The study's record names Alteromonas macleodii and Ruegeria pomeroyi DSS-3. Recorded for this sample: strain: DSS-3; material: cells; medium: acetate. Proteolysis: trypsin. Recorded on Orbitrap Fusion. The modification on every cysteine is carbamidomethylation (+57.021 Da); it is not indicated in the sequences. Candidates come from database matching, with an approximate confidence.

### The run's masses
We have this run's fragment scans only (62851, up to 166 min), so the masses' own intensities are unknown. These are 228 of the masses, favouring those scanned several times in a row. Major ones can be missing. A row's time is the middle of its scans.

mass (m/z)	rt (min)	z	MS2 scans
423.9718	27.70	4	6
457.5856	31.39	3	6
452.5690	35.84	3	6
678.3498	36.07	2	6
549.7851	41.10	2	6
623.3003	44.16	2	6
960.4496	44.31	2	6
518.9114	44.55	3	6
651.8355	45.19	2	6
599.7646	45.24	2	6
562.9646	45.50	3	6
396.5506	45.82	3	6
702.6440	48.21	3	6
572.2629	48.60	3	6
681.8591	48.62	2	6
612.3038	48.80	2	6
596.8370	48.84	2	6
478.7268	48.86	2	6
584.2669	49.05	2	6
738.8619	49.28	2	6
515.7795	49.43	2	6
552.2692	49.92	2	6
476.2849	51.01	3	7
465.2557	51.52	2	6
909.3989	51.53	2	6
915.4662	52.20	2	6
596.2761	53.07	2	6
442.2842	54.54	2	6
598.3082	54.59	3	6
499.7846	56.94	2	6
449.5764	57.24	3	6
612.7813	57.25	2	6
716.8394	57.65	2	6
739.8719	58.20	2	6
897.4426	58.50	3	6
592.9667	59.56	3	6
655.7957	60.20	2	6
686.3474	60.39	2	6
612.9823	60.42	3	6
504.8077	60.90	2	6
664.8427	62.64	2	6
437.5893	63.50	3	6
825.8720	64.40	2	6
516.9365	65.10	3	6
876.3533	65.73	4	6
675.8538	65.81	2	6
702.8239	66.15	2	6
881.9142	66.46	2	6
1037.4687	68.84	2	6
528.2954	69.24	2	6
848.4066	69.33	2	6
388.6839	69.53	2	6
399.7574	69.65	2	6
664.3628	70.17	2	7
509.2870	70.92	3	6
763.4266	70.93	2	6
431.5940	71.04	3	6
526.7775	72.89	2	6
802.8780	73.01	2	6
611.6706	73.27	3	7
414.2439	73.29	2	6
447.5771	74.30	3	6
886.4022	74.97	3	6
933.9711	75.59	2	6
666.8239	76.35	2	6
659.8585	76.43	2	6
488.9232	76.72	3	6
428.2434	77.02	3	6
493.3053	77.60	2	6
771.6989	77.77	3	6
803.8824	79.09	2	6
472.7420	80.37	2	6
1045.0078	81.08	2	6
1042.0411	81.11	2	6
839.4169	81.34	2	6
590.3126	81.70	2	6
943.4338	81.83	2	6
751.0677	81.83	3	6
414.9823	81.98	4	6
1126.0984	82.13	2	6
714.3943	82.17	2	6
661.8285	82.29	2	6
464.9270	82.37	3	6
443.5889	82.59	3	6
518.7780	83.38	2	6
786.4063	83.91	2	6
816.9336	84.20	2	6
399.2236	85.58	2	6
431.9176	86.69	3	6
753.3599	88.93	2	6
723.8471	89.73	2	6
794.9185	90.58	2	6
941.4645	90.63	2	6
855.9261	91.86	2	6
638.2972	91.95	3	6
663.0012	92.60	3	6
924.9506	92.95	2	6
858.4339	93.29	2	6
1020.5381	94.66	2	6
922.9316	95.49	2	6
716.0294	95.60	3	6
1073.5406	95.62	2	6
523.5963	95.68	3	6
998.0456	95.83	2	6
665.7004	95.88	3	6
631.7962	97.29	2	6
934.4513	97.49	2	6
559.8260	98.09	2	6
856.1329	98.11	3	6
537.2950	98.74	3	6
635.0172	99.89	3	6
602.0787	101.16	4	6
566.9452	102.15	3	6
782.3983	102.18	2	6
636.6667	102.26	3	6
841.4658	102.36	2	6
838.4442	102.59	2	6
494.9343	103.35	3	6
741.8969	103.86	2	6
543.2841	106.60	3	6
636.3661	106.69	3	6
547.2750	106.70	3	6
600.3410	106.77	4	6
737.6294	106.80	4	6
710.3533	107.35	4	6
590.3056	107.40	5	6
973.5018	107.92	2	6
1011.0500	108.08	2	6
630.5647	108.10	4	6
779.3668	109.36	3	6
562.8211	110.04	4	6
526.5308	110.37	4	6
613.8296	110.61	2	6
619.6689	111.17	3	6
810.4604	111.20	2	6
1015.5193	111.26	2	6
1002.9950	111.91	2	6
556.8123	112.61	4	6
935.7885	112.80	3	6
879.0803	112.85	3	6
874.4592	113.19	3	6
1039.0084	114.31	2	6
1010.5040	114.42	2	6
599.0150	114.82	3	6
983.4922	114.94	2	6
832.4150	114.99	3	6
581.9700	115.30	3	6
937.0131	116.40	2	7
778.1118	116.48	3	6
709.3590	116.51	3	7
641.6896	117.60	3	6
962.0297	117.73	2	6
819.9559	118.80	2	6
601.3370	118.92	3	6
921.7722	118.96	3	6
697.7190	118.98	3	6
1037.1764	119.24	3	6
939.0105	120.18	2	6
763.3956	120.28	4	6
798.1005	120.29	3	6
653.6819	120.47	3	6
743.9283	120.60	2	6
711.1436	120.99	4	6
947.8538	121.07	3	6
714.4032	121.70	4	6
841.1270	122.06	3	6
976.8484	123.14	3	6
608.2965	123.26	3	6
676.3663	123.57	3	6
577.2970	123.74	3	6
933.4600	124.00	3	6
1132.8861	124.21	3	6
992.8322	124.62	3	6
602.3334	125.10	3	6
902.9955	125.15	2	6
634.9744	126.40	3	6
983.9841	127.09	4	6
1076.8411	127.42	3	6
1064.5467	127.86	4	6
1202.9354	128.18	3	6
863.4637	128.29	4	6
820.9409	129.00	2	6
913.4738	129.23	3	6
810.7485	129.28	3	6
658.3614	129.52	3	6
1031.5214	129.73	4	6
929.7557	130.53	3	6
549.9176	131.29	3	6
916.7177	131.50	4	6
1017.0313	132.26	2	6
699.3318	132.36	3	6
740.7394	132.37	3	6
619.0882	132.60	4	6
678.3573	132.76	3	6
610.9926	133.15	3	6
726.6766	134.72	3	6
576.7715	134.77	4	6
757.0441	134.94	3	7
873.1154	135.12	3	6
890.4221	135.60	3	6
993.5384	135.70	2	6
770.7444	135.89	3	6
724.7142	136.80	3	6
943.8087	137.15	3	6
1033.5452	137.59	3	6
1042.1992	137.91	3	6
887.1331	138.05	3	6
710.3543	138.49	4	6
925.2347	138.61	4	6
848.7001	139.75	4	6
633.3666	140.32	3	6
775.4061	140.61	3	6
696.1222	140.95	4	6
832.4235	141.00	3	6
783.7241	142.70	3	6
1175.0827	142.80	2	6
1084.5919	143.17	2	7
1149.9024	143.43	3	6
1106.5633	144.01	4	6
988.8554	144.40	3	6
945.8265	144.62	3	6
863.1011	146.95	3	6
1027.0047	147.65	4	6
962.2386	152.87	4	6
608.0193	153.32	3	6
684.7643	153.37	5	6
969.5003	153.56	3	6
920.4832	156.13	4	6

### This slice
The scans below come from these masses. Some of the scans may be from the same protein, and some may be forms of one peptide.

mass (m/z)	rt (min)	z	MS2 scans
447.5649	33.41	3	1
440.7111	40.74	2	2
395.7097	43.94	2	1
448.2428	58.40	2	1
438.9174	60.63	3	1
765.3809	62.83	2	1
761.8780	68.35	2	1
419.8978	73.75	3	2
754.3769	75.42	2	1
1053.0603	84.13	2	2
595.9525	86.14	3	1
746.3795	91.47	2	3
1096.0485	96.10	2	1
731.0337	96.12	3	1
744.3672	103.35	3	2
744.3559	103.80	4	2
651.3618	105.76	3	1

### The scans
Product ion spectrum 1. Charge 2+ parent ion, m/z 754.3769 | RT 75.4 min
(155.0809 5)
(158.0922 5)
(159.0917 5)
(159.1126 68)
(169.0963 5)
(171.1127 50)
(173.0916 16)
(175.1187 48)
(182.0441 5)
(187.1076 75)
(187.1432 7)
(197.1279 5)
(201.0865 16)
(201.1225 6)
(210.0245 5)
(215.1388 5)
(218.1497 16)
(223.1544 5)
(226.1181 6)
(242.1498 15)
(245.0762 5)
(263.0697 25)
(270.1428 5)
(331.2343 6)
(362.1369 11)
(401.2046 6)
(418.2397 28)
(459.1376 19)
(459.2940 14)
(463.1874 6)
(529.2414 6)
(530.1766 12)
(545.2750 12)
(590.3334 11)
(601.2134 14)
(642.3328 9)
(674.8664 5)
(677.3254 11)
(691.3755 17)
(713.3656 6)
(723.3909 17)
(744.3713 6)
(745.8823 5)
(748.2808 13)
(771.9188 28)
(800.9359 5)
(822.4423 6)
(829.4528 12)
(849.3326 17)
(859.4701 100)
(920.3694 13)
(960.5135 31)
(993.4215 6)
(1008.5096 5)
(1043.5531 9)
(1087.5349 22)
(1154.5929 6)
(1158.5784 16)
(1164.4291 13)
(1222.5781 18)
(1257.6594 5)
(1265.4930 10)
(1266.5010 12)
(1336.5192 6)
Matches:
- SVVDM[+15.9949]TPATMGALAK - confident, 99%
Assignments: 218.1497 = y2 +AK; 331.2343 = y3 +L; 459.2940 = y5 +GA; 590.3334 = y6 +M; 691.3755 = y7 +T; 859.4701 = y9 +PA; 960.5135 = y10 +T; 1222.5781 = y12 +DM[+15.9949]; 187.1076 = b2 +SV; 401.2046 = b4 +VD; 201.1225 = y2-NH3; 1043.5531 = y11-CH4SO; 545.2750 = y11-H2O^2; 1158.5784 = y12-CH4SO; 169.0963 = b2-H2O; 159.1126 = a2; 242.1498 = internal-GAL; 270.1428 = internal-TPA; 362.1369 = internal-VDM[+15.9949]; 463.1874 = internal-VDM[+15.9949]T; 529.2414 = internal-PATMGA

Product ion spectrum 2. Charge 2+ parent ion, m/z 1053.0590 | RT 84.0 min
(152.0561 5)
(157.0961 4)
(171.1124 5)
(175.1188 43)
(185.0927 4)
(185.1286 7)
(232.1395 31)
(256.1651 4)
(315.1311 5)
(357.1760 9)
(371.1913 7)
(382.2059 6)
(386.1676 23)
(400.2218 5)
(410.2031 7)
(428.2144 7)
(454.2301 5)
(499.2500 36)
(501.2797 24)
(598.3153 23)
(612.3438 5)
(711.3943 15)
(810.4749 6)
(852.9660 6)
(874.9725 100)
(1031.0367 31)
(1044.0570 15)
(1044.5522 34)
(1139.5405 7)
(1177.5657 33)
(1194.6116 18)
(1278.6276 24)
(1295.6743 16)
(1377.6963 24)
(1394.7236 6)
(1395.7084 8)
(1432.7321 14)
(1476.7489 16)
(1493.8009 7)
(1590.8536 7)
Matches:
- IGADAALVVTPYYNRPTQR - confident, 99%
Assignments: 175.1188 = y1 +R; 501.2797 = y4 +PTQ; 1194.6116 = y9; 1295.6743 = y10 +T; 1394.7236 = y11 +V; 1493.8009 = y12 +V; 874.9725 = y15^2 +AAL; 171.1124 = b2 +IG; 357.1760 = b4 +AD; 428.2144 = b5 +A; 499.2500 = b6 +A; 612.3438 = b7 +L; 711.3943 = b8 +V; 810.4749 = b9 +V; 1177.5657 = y9-NH3; 1278.6276 = y10-NH3; 1377.6963 = y11-NH3; 1476.7489 = y12-NH3; 410.2031 = b5-H2O; 400.2218 = a5; 1044.0570 = prec-H2O^2; 1044.5522 = prec-NH3^2; 185.1286 = internal-AL; 256.1651 = internal-AAL; 315.1311 = internal-GADA; 371.1913 = internal-DAAL

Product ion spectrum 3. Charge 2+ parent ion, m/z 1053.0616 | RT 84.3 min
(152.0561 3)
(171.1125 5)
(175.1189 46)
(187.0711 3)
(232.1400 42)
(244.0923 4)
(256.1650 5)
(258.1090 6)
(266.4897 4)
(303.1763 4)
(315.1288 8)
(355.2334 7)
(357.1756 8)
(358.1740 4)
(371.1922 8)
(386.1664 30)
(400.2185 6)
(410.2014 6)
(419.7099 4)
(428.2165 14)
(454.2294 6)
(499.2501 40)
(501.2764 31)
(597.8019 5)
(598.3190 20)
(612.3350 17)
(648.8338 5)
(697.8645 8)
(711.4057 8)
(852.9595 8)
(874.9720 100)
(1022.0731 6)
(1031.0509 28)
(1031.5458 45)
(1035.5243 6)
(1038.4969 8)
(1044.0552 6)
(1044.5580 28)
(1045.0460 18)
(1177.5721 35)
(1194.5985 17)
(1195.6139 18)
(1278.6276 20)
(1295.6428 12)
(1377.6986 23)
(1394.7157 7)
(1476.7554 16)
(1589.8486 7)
The same precursor as scan 2 and at about the same time. The peaks in common include scan 2's b6, b7, b8, y1, y4, y9, y11 and y15^2.
Matches:
- IGADAALVVTPYYNRPTQR - confident, 99%
Assignments: 175.1189 = y1 +R; 303.1763 = y2 +Q; 501.2764 = y4 +PT; 1194.5985 = y9; 597.8019 = y9^2; 1295.6428 = y10 +T; 1394.7157 = y11 +V; 697.8645 = y11^2; 874.9720 = y15^2; 171.1125 = b2 +IG; 357.1756 = b4 +AD; 428.2165 = b5 +A; 499.2501 = b6 +A; 612.3350 = b7 +L; 711.4057 = b8 +V; 1177.5721 = y9-NH3; 1278.6276 = y10-NH3; 1377.6986 = y11-NH3; 1476.7554 = y12-NH3; 1589.8486 = y13-NH3; 410.2014 = b5-H2O; 400.2185 = a5; 1044.0552 = prec-H2O^2; 187.0711 = internal-AD; 244.0923 = internal-GAD; 256.1650 = internal-AAL; 258.1090 = internal-ADA; 315.1288 = internal-GADA; 355.2334 = internal-AALV; 371.1922 = internal-DAAL

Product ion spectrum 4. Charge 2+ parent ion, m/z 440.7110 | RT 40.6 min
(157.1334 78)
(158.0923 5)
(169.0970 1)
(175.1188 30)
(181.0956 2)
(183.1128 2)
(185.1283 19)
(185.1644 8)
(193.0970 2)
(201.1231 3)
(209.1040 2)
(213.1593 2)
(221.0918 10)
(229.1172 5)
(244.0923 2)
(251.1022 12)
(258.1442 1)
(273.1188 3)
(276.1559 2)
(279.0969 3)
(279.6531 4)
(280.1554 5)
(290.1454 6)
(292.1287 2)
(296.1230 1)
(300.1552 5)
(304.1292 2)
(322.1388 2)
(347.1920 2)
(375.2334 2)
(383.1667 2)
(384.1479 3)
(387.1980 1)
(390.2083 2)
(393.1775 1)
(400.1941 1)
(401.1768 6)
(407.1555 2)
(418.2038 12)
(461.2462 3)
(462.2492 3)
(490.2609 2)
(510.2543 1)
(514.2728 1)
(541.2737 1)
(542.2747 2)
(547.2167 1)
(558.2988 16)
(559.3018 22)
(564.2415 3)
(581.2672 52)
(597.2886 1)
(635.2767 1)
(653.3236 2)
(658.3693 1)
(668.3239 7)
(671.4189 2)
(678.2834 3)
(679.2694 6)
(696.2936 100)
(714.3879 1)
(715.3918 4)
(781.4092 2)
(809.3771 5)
Matches:
- ALDYQDR - confident, 99%
Assignments: 175.1188 = y1 +R; 290.1454 = y2 +D; 418.2038 = y3 +Q; 581.2672 = y4 +Y; 696.2936 = y5 +D; 809.3771 = y6 +L; 185.1283 = b2 +AL; 300.1552 = b3 +D; 158.0923 = y1-NH3; 273.1188 = y2-NH3; 400.1941 = y3-H2O; 401.1768 = y3-NH3; 564.2415 = y4-NH3; 678.2834 = y5-H2O; 679.2694 = y5-NH3; 157.1334 = a2; 201.1231 = internal-LD-CO; 229.1172 = internal-LD; 244.0923 = internal-QD; 251.1022 = internal-DY-CO; 279.0969 = internal-DY; 292.1287 = internal-YQ; 407.1555 = internal-DYQ
Likely also present: YGVPANTR (2+), giving 221.0918 = b2; 390.2083 = y3; 461.2462 = y4; 558.2988 = y5; 714.3879 = y7

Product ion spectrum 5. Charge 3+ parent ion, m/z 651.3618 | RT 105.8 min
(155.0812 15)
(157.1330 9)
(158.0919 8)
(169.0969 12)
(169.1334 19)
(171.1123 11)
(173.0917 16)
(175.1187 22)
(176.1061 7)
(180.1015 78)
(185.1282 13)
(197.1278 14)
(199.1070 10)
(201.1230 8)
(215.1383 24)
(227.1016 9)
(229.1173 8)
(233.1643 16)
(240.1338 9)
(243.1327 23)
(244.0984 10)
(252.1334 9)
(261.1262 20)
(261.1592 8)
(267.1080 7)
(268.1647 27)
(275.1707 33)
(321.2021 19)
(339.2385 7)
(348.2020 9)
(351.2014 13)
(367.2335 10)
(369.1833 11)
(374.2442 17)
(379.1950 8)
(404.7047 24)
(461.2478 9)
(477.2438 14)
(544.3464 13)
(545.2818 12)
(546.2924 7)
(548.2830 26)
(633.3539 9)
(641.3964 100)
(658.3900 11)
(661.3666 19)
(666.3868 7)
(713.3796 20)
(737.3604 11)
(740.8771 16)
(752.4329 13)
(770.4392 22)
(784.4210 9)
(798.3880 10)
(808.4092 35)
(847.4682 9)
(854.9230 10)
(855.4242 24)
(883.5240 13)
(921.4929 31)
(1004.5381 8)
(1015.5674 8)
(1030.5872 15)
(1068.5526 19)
Matches:
- LM[+15.9949]PLHEAIFIEPGLVGAK isolated at M+1 - confident, 99%
Assignments: 275.1707 = y3 +GAK; 374.2442 = y4 +V; 544.3464 = y6 +GL; 641.3964 = y7 +P; 321.2021 = y7^2; 770.4392 = y8 +E; 883.5240 = y9 +I; 1030.5872 = y10 +F; 261.1262 = b2 +LM[+15.9949]; 737.3604 = b6; 369.1833 = b6^2; 808.4092 = b7 +A; 404.7047 = b7^2; 921.4929 = b8 +I; 461.2478 = b8^2; 1068.5526 = b9 +F; 201.1230 = y2-NH3; 752.4329 = y8-H2O; 197.1278 = b2-CH4SO; 268.1647 = internal-PGL; 348.2020 = internal-PLH; 367.2335 = internal-PGLV; 477.2438 = internal-PLHE; 548.2830 = internal-PLHEA; 661.3666 = internal-PLHEAI

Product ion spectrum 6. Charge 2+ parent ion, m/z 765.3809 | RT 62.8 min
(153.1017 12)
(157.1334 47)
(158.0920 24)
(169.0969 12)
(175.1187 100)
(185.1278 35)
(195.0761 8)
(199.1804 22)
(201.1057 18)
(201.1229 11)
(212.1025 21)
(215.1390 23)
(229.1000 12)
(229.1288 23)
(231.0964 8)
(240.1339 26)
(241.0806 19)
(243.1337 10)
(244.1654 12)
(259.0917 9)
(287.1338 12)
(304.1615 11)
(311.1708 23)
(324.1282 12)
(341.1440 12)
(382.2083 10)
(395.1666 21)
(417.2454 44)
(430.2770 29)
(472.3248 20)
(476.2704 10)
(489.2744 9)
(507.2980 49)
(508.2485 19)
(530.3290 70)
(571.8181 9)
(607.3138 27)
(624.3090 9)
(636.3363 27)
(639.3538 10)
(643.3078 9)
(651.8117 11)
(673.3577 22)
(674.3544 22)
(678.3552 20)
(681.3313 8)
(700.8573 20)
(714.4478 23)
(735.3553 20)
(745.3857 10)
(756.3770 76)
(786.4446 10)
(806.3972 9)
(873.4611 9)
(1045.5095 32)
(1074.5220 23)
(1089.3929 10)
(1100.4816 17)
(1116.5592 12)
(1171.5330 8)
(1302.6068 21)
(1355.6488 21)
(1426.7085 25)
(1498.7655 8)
Matches:
- EEEEARLNEALAR - confident, 99%
Assignments: 175.1187 = y1 +R; 430.2770 = y4 +ALA; 673.3577 = y6 +NE; 786.4446 = y7 +L; 507.2980 = y9^2 +AR; 571.8181 = y10^2 +E; 636.3363 = y11^2 +E; 700.8573 = y12^2 +E; 259.0917 = b2 +EE; 1100.4816 = b9; 1171.5330 = b10 +A; 1355.6488 = b12 +LA; 158.0920 = y1-NH3; 229.1288 = y2-NH3; 241.0806 = b2-H2O; 231.0964 = a2; 756.3770 = prec-H2O^2

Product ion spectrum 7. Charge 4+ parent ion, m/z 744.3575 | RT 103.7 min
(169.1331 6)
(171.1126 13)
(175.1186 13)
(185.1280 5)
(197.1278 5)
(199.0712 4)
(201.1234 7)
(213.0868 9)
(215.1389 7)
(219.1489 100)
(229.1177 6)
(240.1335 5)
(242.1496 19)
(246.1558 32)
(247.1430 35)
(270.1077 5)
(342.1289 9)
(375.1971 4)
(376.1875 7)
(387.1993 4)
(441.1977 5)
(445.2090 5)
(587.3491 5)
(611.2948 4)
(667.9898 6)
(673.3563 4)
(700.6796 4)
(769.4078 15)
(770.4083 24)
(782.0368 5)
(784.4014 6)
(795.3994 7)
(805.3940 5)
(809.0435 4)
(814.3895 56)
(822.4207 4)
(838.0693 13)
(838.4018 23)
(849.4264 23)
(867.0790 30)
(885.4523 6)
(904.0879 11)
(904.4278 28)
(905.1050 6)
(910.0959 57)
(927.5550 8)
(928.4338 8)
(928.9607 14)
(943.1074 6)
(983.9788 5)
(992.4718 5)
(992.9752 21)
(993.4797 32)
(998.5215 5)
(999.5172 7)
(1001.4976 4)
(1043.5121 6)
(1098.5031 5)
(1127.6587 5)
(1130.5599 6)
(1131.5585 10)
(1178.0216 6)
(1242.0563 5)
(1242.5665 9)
Matches:
- FVESAPDEVVEEARENLAAREEEEAR - probable, 90%
Assignments: 175.1186 = y1 +R; 246.1558 = y2 +A; 375.1971 = y3 +E; 822.4207 = y14^2; 700.6796 = y18^3; 782.0368 = y20^3 +DE; 814.3895 = y21^3 +P; 838.0693 = y22^3 +A; 867.0790 = y23^3 +S; 910.0959 = y24^3 +E; 943.1074 = y25^3 +V; 247.1430 = b2 +FV; 376.1875 = b3 +E; 993.4797 = b18^2; 992.4718 = y17-NH3^2; 445.2090 = b4-H2O; 219.1489 = a2; 185.1280 = internal-LA; 201.1234 = internal-VE-CO; 213.0868 = internal-PD; 229.1177 = internal-VE; 342.1289 = internal-PDE; 441.1977 = internal-PDEV; 838.4018 = y22^3 13C

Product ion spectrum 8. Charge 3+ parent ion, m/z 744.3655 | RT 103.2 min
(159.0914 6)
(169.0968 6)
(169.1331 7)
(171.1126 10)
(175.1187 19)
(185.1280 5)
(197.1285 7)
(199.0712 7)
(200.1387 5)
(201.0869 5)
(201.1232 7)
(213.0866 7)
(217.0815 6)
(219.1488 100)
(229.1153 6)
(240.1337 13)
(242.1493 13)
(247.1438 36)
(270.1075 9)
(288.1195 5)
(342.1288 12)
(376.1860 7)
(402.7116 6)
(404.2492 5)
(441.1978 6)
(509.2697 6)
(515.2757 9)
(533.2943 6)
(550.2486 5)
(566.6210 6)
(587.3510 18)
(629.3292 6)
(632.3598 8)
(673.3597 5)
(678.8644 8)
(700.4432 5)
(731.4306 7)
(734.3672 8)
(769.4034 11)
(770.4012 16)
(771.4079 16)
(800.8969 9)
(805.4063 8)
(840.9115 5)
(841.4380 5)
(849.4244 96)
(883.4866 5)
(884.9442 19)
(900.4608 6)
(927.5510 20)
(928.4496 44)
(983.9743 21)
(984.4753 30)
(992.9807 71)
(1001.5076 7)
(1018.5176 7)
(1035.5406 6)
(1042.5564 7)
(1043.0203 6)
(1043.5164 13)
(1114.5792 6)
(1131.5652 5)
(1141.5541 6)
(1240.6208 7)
Compared with scan 7, the neutral mass is about 743.33 Da lighter. Recurring here: that scan's b2, b3 and y1.
Matches:
- FVESAPDEVVEEARENLAAR - confident, 99%
Assignments: 175.1187 = y1 +R; 673.3597 = y6; 515.2757 = y9^2 +EAR; 629.3292 = y11^2 +VE; 678.8644 = y12^2 +V; 800.8969 = y14^2 +DE; 849.4244 = y15^2 +P; 884.9442 = y16^2 +A; 992.9807 = y18^2 +ES; 247.1438 = b2 +FV; 376.1860 = b3 +E; 1141.5541 = y10-NH3; 1240.6208 = y11-NH3; 840.9115 = y15-NH3^2; 983.9743 = y18-H2O^2; 984.4753 = b18-H2O^2; 219.1488 = a2; 169.0968 = internal-AP; 185.1280 = internal-LA; 199.0712 = internal-ES-H2O; 201.0869 = internal-EA; 213.0866 = internal-PD; 217.0815 = internal-ES; 270.1075 = internal-ESA-H2O; 288.1195 = internal-ESA; 342.1288 = internal-PDE; 441.1978 = internal-PDEV
Likely also present: QVAMHIAAVNPAALSEAEMDPVVVEKEK (4+), giving 404.2492 = y3; 533.2943 = y4; 632.3598 = y5; 731.4306 = y6; 927.5510 = y8; 1035.5406 = b10

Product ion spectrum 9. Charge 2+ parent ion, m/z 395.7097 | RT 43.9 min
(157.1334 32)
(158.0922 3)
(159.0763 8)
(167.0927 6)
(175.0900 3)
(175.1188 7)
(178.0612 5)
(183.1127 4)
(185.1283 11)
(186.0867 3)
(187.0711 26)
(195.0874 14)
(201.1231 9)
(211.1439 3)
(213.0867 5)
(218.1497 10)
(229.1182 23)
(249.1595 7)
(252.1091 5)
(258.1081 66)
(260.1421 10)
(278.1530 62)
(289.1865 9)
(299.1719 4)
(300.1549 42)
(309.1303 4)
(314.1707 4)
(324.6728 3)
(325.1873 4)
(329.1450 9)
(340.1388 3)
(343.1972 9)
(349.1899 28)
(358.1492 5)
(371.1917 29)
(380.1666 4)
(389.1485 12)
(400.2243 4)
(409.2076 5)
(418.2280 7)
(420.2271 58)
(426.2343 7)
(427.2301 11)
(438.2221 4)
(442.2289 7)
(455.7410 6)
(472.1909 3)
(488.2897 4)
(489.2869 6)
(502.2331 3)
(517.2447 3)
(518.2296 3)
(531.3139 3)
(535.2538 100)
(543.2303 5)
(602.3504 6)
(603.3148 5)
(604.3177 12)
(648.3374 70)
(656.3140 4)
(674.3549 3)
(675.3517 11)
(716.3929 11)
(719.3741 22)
Matches:
- AAIDAAMK - confident, 99%
Assignments: 278.1530 = y2 +MK; 349.1899 = y3 +A; 420.2271 = y4 +A; 535.2538 = y5 +D; 648.3374 = y6 +I; 324.6728 = y6^2; 719.3741 = y7 +A; 371.1917 = b4; 442.2289 = b5 +A; 260.1421 = y2-H2O; 517.2447 = y5-H2O; 518.2296 = y5-NH3; 343.1972 = a4; 157.1334 = internal-AI-CO; 159.0763 = internal-DA-CO; 185.1283 = internal-AI; 187.0711 = internal-DA; 201.1231 = internal-ID-CO; 229.1182 = internal-ID; 258.1081 = internal-DAA; 300.1549 = internal-AID; 389.1485 = internal-DAAM

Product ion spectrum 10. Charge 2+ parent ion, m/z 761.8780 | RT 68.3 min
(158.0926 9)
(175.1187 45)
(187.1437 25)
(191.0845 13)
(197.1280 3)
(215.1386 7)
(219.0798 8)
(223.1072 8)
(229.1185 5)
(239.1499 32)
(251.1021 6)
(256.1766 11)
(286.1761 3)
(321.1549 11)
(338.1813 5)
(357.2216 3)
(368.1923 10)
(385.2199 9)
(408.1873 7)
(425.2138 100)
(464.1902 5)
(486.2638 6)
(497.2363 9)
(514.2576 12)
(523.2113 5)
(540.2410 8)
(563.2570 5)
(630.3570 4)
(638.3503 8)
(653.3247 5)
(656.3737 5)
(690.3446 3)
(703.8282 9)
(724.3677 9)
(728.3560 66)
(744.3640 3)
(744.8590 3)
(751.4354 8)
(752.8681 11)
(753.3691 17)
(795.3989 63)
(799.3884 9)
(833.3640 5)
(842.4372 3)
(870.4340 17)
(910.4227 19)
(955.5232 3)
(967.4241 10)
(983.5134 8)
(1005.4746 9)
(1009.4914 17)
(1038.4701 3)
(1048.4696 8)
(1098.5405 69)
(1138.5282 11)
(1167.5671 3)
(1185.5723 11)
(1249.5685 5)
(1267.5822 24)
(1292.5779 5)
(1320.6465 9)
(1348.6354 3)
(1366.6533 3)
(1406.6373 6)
Matches:
- VREEVDAALDSYR - confident, 99%
Assignments: 175.1187 = y1 +R; 338.1813 = y2 +Y; 425.2138 = y3 +S; 540.2410 = y4 +D; 653.3247 = y5 +L; 724.3677 = y6 +A; 795.3989 = y7 +A; 910.4227 = y8 +D; 1009.4914 = y9 +V; 1138.5282 = y10 +E; 1267.5822 = y11 +E; 256.1766 = b2 +VR; 385.2199 = b3 +E; 514.2576 = b4 +E; 728.3560 = b6 +VD; 799.3884 = b7 +A; 870.4340 = b8 +A; 983.5134 = b9 +L; 1098.5405 = b10 +D; 1185.5723 = b11 +S; 1348.6354 = b12 +Y; 158.0926 = y1-NH3; 321.1549 = y2-NH3; 408.1873 = y3-NH3; 523.2113 = y4-NH3; 1249.5685 = y11-H2O; 703.8282 = y12-NH3^2; 239.1499 = b2-NH3; 368.1923 = b3-NH3; 497.2363 = b4-NH3; 1167.5671 = b11-H2O; 357.2216 = a3; 486.2638 = a4; 842.4372 = a8; 955.5232 = a9; 1320.6465 = a12; 752.8681 = prec-H2O^2; 753.3691 = prec-NH3^2; 223.1072 = internal-SY-CO; 229.1185 = internal-EV; 251.1021 = internal-SY

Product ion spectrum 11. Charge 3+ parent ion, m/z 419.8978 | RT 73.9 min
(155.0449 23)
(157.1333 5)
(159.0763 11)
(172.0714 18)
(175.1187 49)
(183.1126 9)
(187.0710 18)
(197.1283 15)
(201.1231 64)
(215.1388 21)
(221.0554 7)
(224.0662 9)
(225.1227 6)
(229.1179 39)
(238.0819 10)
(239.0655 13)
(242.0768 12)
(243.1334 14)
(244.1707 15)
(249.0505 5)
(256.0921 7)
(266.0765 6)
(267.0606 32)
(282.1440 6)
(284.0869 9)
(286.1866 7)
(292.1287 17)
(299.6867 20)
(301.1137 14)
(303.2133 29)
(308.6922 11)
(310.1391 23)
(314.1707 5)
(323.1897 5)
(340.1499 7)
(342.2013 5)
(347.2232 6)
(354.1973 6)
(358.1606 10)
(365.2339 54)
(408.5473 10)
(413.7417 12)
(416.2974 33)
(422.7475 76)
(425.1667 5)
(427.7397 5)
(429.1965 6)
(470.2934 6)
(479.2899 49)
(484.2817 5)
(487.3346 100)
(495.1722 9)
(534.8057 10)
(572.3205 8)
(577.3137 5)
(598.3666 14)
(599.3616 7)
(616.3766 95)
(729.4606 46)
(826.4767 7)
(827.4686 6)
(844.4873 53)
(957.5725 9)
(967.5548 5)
Matches:
- NGELDLEALKR - confident, 99%
Assignments: 175.1187 = y1 +R; 303.2133 = y2 +K; 416.2974 = y3 +L; 487.3346 = y4 +A; 244.1707 = y4^2; 616.3766 = y5 +E; 308.6922 = y5^2; 729.4606 = y6 +L; 365.2339 = y6^2; 844.4873 = y7 +D; 422.7475 = y7^2; 957.5725 = y8 +L; 479.2899 = y8^2; 572.3205 = y10^2 +GE; 172.0714 = b2 +NG; 301.1137 = b3 +E; 286.1866 = y2-NH3; 598.3666 = y5-H2O; 299.6867 = y5-H2O^2; 826.4767 = y7-H2O; 827.4686 = y7-NH3; 413.7417 = y7-H2O^2; 534.8057 = y9-H2O^2; 155.0449 = b2-NH3; 284.0869 = b3-NH3; 159.0763 = internal-GE-CO; 187.0710 = internal-GE; 201.1231 = internal-LD-CO; 215.1388 = internal-EL-CO; 225.1227 = internal-EL-H2O; 229.1179 = internal-LD; 243.1334 = internal-EL; 314.1707 = internal-LEA; 340.1499 = internal-ELD-H2O; 342.2013 = internal-LDL; 358.1606 = internal-ELD; 429.1965 = internal-DLEA

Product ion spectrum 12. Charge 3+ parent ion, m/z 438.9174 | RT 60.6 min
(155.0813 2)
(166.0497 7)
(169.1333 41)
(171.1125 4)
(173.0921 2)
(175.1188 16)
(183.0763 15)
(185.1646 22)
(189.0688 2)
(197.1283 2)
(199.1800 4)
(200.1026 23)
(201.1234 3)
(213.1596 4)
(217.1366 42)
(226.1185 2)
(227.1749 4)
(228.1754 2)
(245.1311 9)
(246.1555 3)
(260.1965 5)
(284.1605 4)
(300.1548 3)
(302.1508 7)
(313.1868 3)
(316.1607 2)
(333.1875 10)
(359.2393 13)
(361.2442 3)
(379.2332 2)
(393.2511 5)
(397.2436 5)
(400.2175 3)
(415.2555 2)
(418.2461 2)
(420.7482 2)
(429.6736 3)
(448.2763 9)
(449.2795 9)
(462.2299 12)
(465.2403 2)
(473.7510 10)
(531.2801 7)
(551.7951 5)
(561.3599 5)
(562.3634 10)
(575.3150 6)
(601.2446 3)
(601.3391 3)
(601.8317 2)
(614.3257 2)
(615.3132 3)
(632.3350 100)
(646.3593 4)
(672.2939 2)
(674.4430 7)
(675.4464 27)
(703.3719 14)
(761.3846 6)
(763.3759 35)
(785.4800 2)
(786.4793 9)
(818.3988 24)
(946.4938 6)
Matches:
- IVGVKDATGDLAR - confident, 99%
Assignments: 175.1188 = y1 +R; 246.1555 = y2 +A; 359.2393 = y3 +L; 632.3350 = y6 +TGD; 703.3719 = y7 +A; 818.3988 = y8 +D; 946.4938 = y9 +K; 473.7510 = y9^2; 551.7951 = y11^2 +GV; 213.1596 = b2 +IV; 614.3257 = y6-H2O; 615.3132 = y6-NH3; 465.2403 = y9-NH3^2; 185.1646 = a2; 300.1548 = internal-DLA
Likely also present: AAGISKPLLVTDK (3+), giving 200.1026 = b3; 313.1868 = b4; 400.2175 = b5; 785.4800 = y7

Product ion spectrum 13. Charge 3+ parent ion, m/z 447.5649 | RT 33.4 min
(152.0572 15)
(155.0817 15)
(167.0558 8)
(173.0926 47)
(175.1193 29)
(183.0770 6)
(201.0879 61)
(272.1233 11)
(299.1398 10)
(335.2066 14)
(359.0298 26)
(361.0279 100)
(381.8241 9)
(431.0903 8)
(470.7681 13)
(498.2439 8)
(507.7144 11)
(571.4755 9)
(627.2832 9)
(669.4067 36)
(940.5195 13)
Matches: no peptide assigned

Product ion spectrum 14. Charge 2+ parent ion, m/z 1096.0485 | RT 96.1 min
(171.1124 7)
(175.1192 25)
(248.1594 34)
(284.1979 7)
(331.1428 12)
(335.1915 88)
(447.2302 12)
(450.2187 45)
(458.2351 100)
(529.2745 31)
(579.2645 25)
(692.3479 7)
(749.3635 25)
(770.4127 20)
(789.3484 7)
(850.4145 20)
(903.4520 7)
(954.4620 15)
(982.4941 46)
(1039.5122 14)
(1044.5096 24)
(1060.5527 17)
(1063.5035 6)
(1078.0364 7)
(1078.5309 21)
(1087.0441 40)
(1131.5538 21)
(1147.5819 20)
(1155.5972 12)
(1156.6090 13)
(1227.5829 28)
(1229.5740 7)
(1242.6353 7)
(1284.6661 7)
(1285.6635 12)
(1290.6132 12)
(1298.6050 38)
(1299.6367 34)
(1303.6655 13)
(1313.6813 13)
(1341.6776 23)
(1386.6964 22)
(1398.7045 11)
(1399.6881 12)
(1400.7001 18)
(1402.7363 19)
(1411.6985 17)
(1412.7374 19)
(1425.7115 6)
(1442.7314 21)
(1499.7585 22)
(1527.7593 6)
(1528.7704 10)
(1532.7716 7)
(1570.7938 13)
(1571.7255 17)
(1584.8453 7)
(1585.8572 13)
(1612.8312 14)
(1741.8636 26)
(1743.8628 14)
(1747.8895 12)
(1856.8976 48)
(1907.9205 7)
Matches:
- LGLCSEEVRSPLTGLEDSTK - confident, 99%
Assignments: 248.1594 = y2 +TK; 335.1915 = y3 +S; 450.2187 = y4 +D; 579.2645 = y5 +E; 692.3479 = y6 +L; 749.3635 = y7 +G; 850.4145 = y8 +T; 1060.5527 = y10 +PL; 1147.5819 = y11 +S; 1303.6655 = y12 +R; 1402.7363 = y13 +V; 1747.8895 = y16 +SEE; 1907.9205 = y17 +C; 954.4620 = y17^2; 1039.5122 = y19^2 +GL; 171.1124 = b2 +LG; 284.1979 = b3 +L; 789.3484 = b7; 1044.5096 = b9 +VR; 1131.5538 = b10 +S; 1341.6776 = b12 +PL; 1442.7314 = b13 +T; 1499.7585 = b14 +G; 1612.8312 = b15 +L; 1741.8636 = b16 +E; 1856.8976 = b17 +D; 1285.6635 = y12-H2O; 1425.7115 = b13-NH3; 1313.6813 = a12; 1584.8453 = a15; 1087.0441 = prec-H2O^2; 331.1428 = internal-GLC; 1585.8572 = a15 13C
Likely also present: LAGCSMCLAMNPDQLAPGER (2+), giving 175.1192 = y1; 458.2351 = y4; 529.2745 = y5; 770.4127 = y7; 982.4941 = y9; 1227.5829 = y11; 1411.6985 = y13; 1571.7255 = y14

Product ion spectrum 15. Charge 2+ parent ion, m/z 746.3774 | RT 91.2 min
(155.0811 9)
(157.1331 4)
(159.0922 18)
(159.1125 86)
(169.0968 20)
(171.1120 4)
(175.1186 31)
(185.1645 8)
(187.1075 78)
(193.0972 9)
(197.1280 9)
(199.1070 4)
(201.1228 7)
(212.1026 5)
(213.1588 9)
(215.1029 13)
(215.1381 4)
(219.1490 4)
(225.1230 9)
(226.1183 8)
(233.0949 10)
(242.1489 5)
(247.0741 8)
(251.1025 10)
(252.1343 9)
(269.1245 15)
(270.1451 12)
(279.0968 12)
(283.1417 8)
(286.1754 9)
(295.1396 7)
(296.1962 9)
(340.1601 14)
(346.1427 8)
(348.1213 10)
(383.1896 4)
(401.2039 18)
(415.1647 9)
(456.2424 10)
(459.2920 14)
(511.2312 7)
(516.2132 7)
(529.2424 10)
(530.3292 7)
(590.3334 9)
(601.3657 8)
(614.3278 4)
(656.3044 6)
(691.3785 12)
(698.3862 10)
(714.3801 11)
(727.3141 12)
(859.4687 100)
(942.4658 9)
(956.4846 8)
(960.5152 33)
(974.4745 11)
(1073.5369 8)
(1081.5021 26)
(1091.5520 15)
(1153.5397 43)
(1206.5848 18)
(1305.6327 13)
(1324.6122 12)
Compared with scan 1, the neutral mass is about 16.00 Da lighter. The peaks in common include scan 1's b2, b4, y5, y6, y7, y9 and y10. Shifted by that mass: scan 1's y12 to 1206.5848.
Matches:
- SVVDMTPATMGALAK - confident, 99%
Assignments: 459.2920 = y5; 590.3334 = y6 +M; 691.3785 = y7 +T; 859.4687 = y9 +PA; 960.5152 = y10 +T; 1091.5520 = y11 +M; 1206.5848 = y12 +D; 187.1075 = b2 +SV; 286.1754 = b3 +V; 401.2039 = b4 +D; 201.1228 = y2-NH3; 1073.5369 = y11-H2O; 169.0968 = b2-H2O; 383.1896 = b4-H2O; 159.1125 = a2; 171.1120 = internal-TP-CO; 199.1070 = internal-TP; 215.1029 = internal-VD; 233.0949 = internal-MT; 242.1489 = internal-GAL; 247.0741 = internal-DM; 252.1343 = internal-TPA-H2O; 270.1451 = internal-TPA; 346.1427 = internal-VDM; 348.1213 = internal-DMT; 529.2424 = internal-PATMGA

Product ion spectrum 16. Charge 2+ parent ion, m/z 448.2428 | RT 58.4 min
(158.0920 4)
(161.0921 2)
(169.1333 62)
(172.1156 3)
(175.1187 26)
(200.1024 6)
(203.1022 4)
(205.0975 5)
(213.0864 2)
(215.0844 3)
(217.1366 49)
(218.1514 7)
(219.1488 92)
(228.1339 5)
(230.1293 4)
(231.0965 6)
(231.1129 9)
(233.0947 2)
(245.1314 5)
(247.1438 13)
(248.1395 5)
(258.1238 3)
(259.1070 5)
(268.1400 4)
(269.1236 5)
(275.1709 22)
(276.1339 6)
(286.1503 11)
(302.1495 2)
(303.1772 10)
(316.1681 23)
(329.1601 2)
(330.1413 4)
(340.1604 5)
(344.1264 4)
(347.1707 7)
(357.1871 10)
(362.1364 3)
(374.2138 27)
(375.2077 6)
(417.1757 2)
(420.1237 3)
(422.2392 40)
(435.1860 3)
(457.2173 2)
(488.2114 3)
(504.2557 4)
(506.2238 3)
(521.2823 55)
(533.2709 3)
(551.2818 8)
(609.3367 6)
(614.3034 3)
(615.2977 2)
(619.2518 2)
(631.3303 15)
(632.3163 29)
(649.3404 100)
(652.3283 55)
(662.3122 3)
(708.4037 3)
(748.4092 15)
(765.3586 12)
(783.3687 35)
Matches:
- FVQFAQR - confident, 99%
Assignments: 175.1187 = y1 +R; 303.1772 = y2 +Q; 374.2138 = y3 +A; 521.2823 = y4 +F; 649.3404 = y5 +Q; 748.4092 = y6 +V; 247.1438 = b2 +FV; 158.0920 = y1-NH3; 286.1503 = y2-NH3; 632.3163 = y5-NH3; 504.2557 = b4-H2O; 219.1488 = a2; 200.1024 = internal-AQ; 228.1339 = internal-VQ; 248.1395 = internal-QF-CO; 276.1339 = internal-QF; 347.1707 = internal-QFA
Likely also present: IMTEFGAK (2+), giving 218.1514 = y2; 245.1314 = b2; 275.1709 = y3; 422.2392 = y4; 551.2818 = y5; 652.3283 = y6; 783.3687 = y7

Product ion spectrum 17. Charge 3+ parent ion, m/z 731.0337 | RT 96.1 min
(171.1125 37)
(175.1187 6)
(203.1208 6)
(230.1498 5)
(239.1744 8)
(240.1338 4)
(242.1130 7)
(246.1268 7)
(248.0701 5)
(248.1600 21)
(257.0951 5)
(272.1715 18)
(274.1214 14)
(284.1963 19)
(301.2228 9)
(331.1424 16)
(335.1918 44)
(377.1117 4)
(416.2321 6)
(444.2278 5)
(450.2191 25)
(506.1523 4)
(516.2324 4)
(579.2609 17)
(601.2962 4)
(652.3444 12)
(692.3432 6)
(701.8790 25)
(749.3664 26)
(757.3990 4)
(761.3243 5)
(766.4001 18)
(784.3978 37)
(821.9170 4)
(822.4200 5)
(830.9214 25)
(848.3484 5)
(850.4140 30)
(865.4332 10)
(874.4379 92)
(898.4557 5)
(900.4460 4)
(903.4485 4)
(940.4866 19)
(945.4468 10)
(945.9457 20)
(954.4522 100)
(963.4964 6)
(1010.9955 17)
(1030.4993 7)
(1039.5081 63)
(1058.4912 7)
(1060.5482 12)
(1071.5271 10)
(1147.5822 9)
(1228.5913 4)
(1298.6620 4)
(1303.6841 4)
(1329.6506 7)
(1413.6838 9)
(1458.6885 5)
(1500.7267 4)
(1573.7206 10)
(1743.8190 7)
Same neutral mass as scan 14, in a different charge state and at about the same time. The peaks in common include that scan's y6, y7, y8, y10, y11, y12, y17^2 and y19^2.
Matches:
- LGLCSEEVRSPLTGLEDSTK - confident, 99%
Assignments: 248.1600 = y2 +TK; 335.1918 = y3 +S; 450.2191 = y4 +D; 579.2609 = y5 +E; 692.3432 = y6 +L; 749.3664 = y7 +G; 850.4140 = y8 +T; 963.4964 = y9 +L; 1060.5482 = y10 +P; 1147.5822 = y11 +S; 1303.6841 = y12 +R; 652.3444 = y12^2; 701.8790 = y13^2 +V; 766.4001 = y14^2 +E; 830.9214 = y15^2 +E; 874.4379 = y16^2 +S; 954.4522 = y17^2 +C; 1010.9955 = y18^2 +L; 1039.5081 = y19^2 +G; 171.1125 = b2 +LG; 284.1963 = b3 +L; 444.2278 = b4 +C; 1228.5913 = b11; 230.1498 = y2-H2O; 757.3990 = y14-H2O^2; 821.9170 = y15-H2O^2; 865.4332 = y16-H2O^2; 945.4468 = y17-H2O^2; 945.9457 = y17-NH3^2; 1030.4993 = y19-H2O^2; 416.2321 = a4; 246.1268 = internal-LC-CO; 248.0701 = internal-CS; 274.1214 = internal-LC; 331.1424 = internal-GLC; 377.1117 = internal-CSE; 506.1523 = internal-CSEE; 822.4200 = y15-H2O^2 13C

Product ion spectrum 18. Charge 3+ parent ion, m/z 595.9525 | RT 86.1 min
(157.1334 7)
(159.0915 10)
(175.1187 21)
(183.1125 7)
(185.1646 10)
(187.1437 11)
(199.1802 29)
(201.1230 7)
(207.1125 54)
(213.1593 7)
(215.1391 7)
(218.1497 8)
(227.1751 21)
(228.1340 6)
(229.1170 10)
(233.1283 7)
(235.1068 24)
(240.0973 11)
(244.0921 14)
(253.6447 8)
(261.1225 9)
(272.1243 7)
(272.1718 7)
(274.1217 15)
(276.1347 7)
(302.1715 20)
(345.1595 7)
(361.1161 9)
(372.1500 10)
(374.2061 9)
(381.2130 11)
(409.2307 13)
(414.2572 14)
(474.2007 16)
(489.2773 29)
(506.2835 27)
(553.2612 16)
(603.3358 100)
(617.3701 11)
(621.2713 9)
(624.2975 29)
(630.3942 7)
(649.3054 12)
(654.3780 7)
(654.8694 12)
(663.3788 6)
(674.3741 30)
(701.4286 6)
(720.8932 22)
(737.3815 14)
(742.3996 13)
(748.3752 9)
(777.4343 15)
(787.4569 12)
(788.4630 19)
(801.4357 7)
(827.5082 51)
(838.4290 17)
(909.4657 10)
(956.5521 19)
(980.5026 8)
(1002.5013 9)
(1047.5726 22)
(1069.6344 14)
Matches:
- LCAEFQQATLAGDYAK - confident, 99%
Assignments: 218.1497 = y2 +AK; 381.2130 = y3 +Y; 553.2612 = y5 +GD; 624.2975 = y6 +A; 737.3815 = y7 +L; 838.4290 = y8 +T; 909.4657 = y9 +A; 274.1217 = b2 +LC; 345.1595 = b3 +A; 474.2007 = b4 +E; 621.2713 = b5 +F; 201.1230 = y2-NH3
Likely also present: AYLDQQLEPLKGAVSR (3+), giving 175.1187 = y1; 235.1068 = b2; 489.2773 = y5; 617.3701 = y6; 827.5082 = y8; 956.5521 = y9; 1069.6344 = y10

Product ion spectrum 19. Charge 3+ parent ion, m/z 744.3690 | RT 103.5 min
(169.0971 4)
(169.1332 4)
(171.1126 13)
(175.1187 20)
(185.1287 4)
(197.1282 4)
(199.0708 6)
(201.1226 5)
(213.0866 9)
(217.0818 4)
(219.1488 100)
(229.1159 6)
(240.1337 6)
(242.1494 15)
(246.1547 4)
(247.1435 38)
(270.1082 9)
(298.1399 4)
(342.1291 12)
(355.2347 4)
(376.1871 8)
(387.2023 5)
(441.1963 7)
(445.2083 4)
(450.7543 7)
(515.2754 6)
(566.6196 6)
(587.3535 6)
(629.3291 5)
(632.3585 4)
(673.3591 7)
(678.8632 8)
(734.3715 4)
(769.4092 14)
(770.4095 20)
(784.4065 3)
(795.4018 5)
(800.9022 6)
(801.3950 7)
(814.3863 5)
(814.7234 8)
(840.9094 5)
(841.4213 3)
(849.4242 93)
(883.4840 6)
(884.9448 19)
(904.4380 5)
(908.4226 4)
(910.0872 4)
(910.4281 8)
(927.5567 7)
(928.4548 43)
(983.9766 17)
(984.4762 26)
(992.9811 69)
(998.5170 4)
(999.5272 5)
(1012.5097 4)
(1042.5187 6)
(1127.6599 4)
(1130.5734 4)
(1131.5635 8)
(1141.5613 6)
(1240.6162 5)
The same precursor as scan 8 and at about the same time. The peaks in common include that scan's y6, y9^2, y11^2, y12^2, y14^2, y15^2, y16^2 and y18^2.
Matches:
- FVESAPDEVVEEARENLAAR - confident, 99%
Assignments: 175.1187 = y1 +R; 246.1547 = y2 +A; 673.3591 = y6; 450.7543 = y8^2 +AR; 515.2754 = y9^2 +E; 629.3291 = y11^2 +VE; 678.8632 = y12^2 +V; 800.9022 = y14^2 +DE; 849.4242 = y15^2 +P; 884.9448 = y16^2 +A; 928.4548 = y17^2 +S; 992.9811 = y18^2 +E; 1042.5187 = y19^2 +V; 247.1435 = b2 +FV; 376.1871 = b3 +E; 1012.5097 = y9-NH3; 1141.5613 = y10-NH3; 1240.6162 = y11-NH3; 840.9094 = y15-NH3^2; 983.9766 = y18-H2O^2; 445.2083 = b4-H2O; 984.4762 = b18-H2O^2; 219.1488 = a2; 169.0971 = internal-AP; 185.1287 = internal-LA; 199.0708 = internal-ES-H2O; 201.1226 = internal-VE-CO; 213.0866 = internal-PD; 217.0818 = internal-ES; 229.1159 = internal-VE; 342.1291 = internal-PDE; 441.1963 = internal-PDEV

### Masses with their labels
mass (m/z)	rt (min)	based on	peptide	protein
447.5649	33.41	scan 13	no label	-
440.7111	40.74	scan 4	ALDYQDR	dapA
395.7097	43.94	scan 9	AAIDAAMK	dapA
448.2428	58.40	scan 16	FVQFAQR	dapA
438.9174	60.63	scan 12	IVGVKDATGDLAR	dapA
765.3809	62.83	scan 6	EEEEARLNEALAR	valS
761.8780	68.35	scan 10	VREEVDAALDSYR	valS
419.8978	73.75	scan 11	NGELDLEALKR	dapA
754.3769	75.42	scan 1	SVVDM[+15.9949]TPATMGALAK	dapA
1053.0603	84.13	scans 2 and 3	IGADAALVVTPYYNRPTQR	dapA
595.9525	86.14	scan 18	LCAEFQQATLAGDYAK	dapA
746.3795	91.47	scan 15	SVVDMTPATMGALAK	dapA
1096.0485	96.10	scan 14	LGLCSEEVRSPLTGLEDSTK	dapA
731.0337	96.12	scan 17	LGLCSEEVRSPLTGLEDSTK	dapA
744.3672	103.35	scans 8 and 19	FVESAPDEVVEEARENLAAR	valS
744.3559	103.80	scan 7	FVESAPDEVVEEARENLAAREEEEAR	valS
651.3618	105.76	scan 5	LM[+15.9949]PLHEAIFIEPGLVGAK isolated at M+1	dapA

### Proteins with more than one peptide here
- Scans 1, 2, 3, 4, 5, 9, 11, 12, 14, 15, 16, 17 and 18: 10 peptides of 4-hydroxy-tetrahydrodipicolinate synthase (dapA, Q5LMK7). These scans cover residues 15-25, 87-112, 138-152, 156-168, 212-252 and 258-285 of its 290 residues.
- Scans 6, 7, 8, 10 and 19: 4 peptides of Valine--tRNA ligase (valS, Q5LP30). These scans cover residues 757-769 and 983-1015 of its 1020 residues.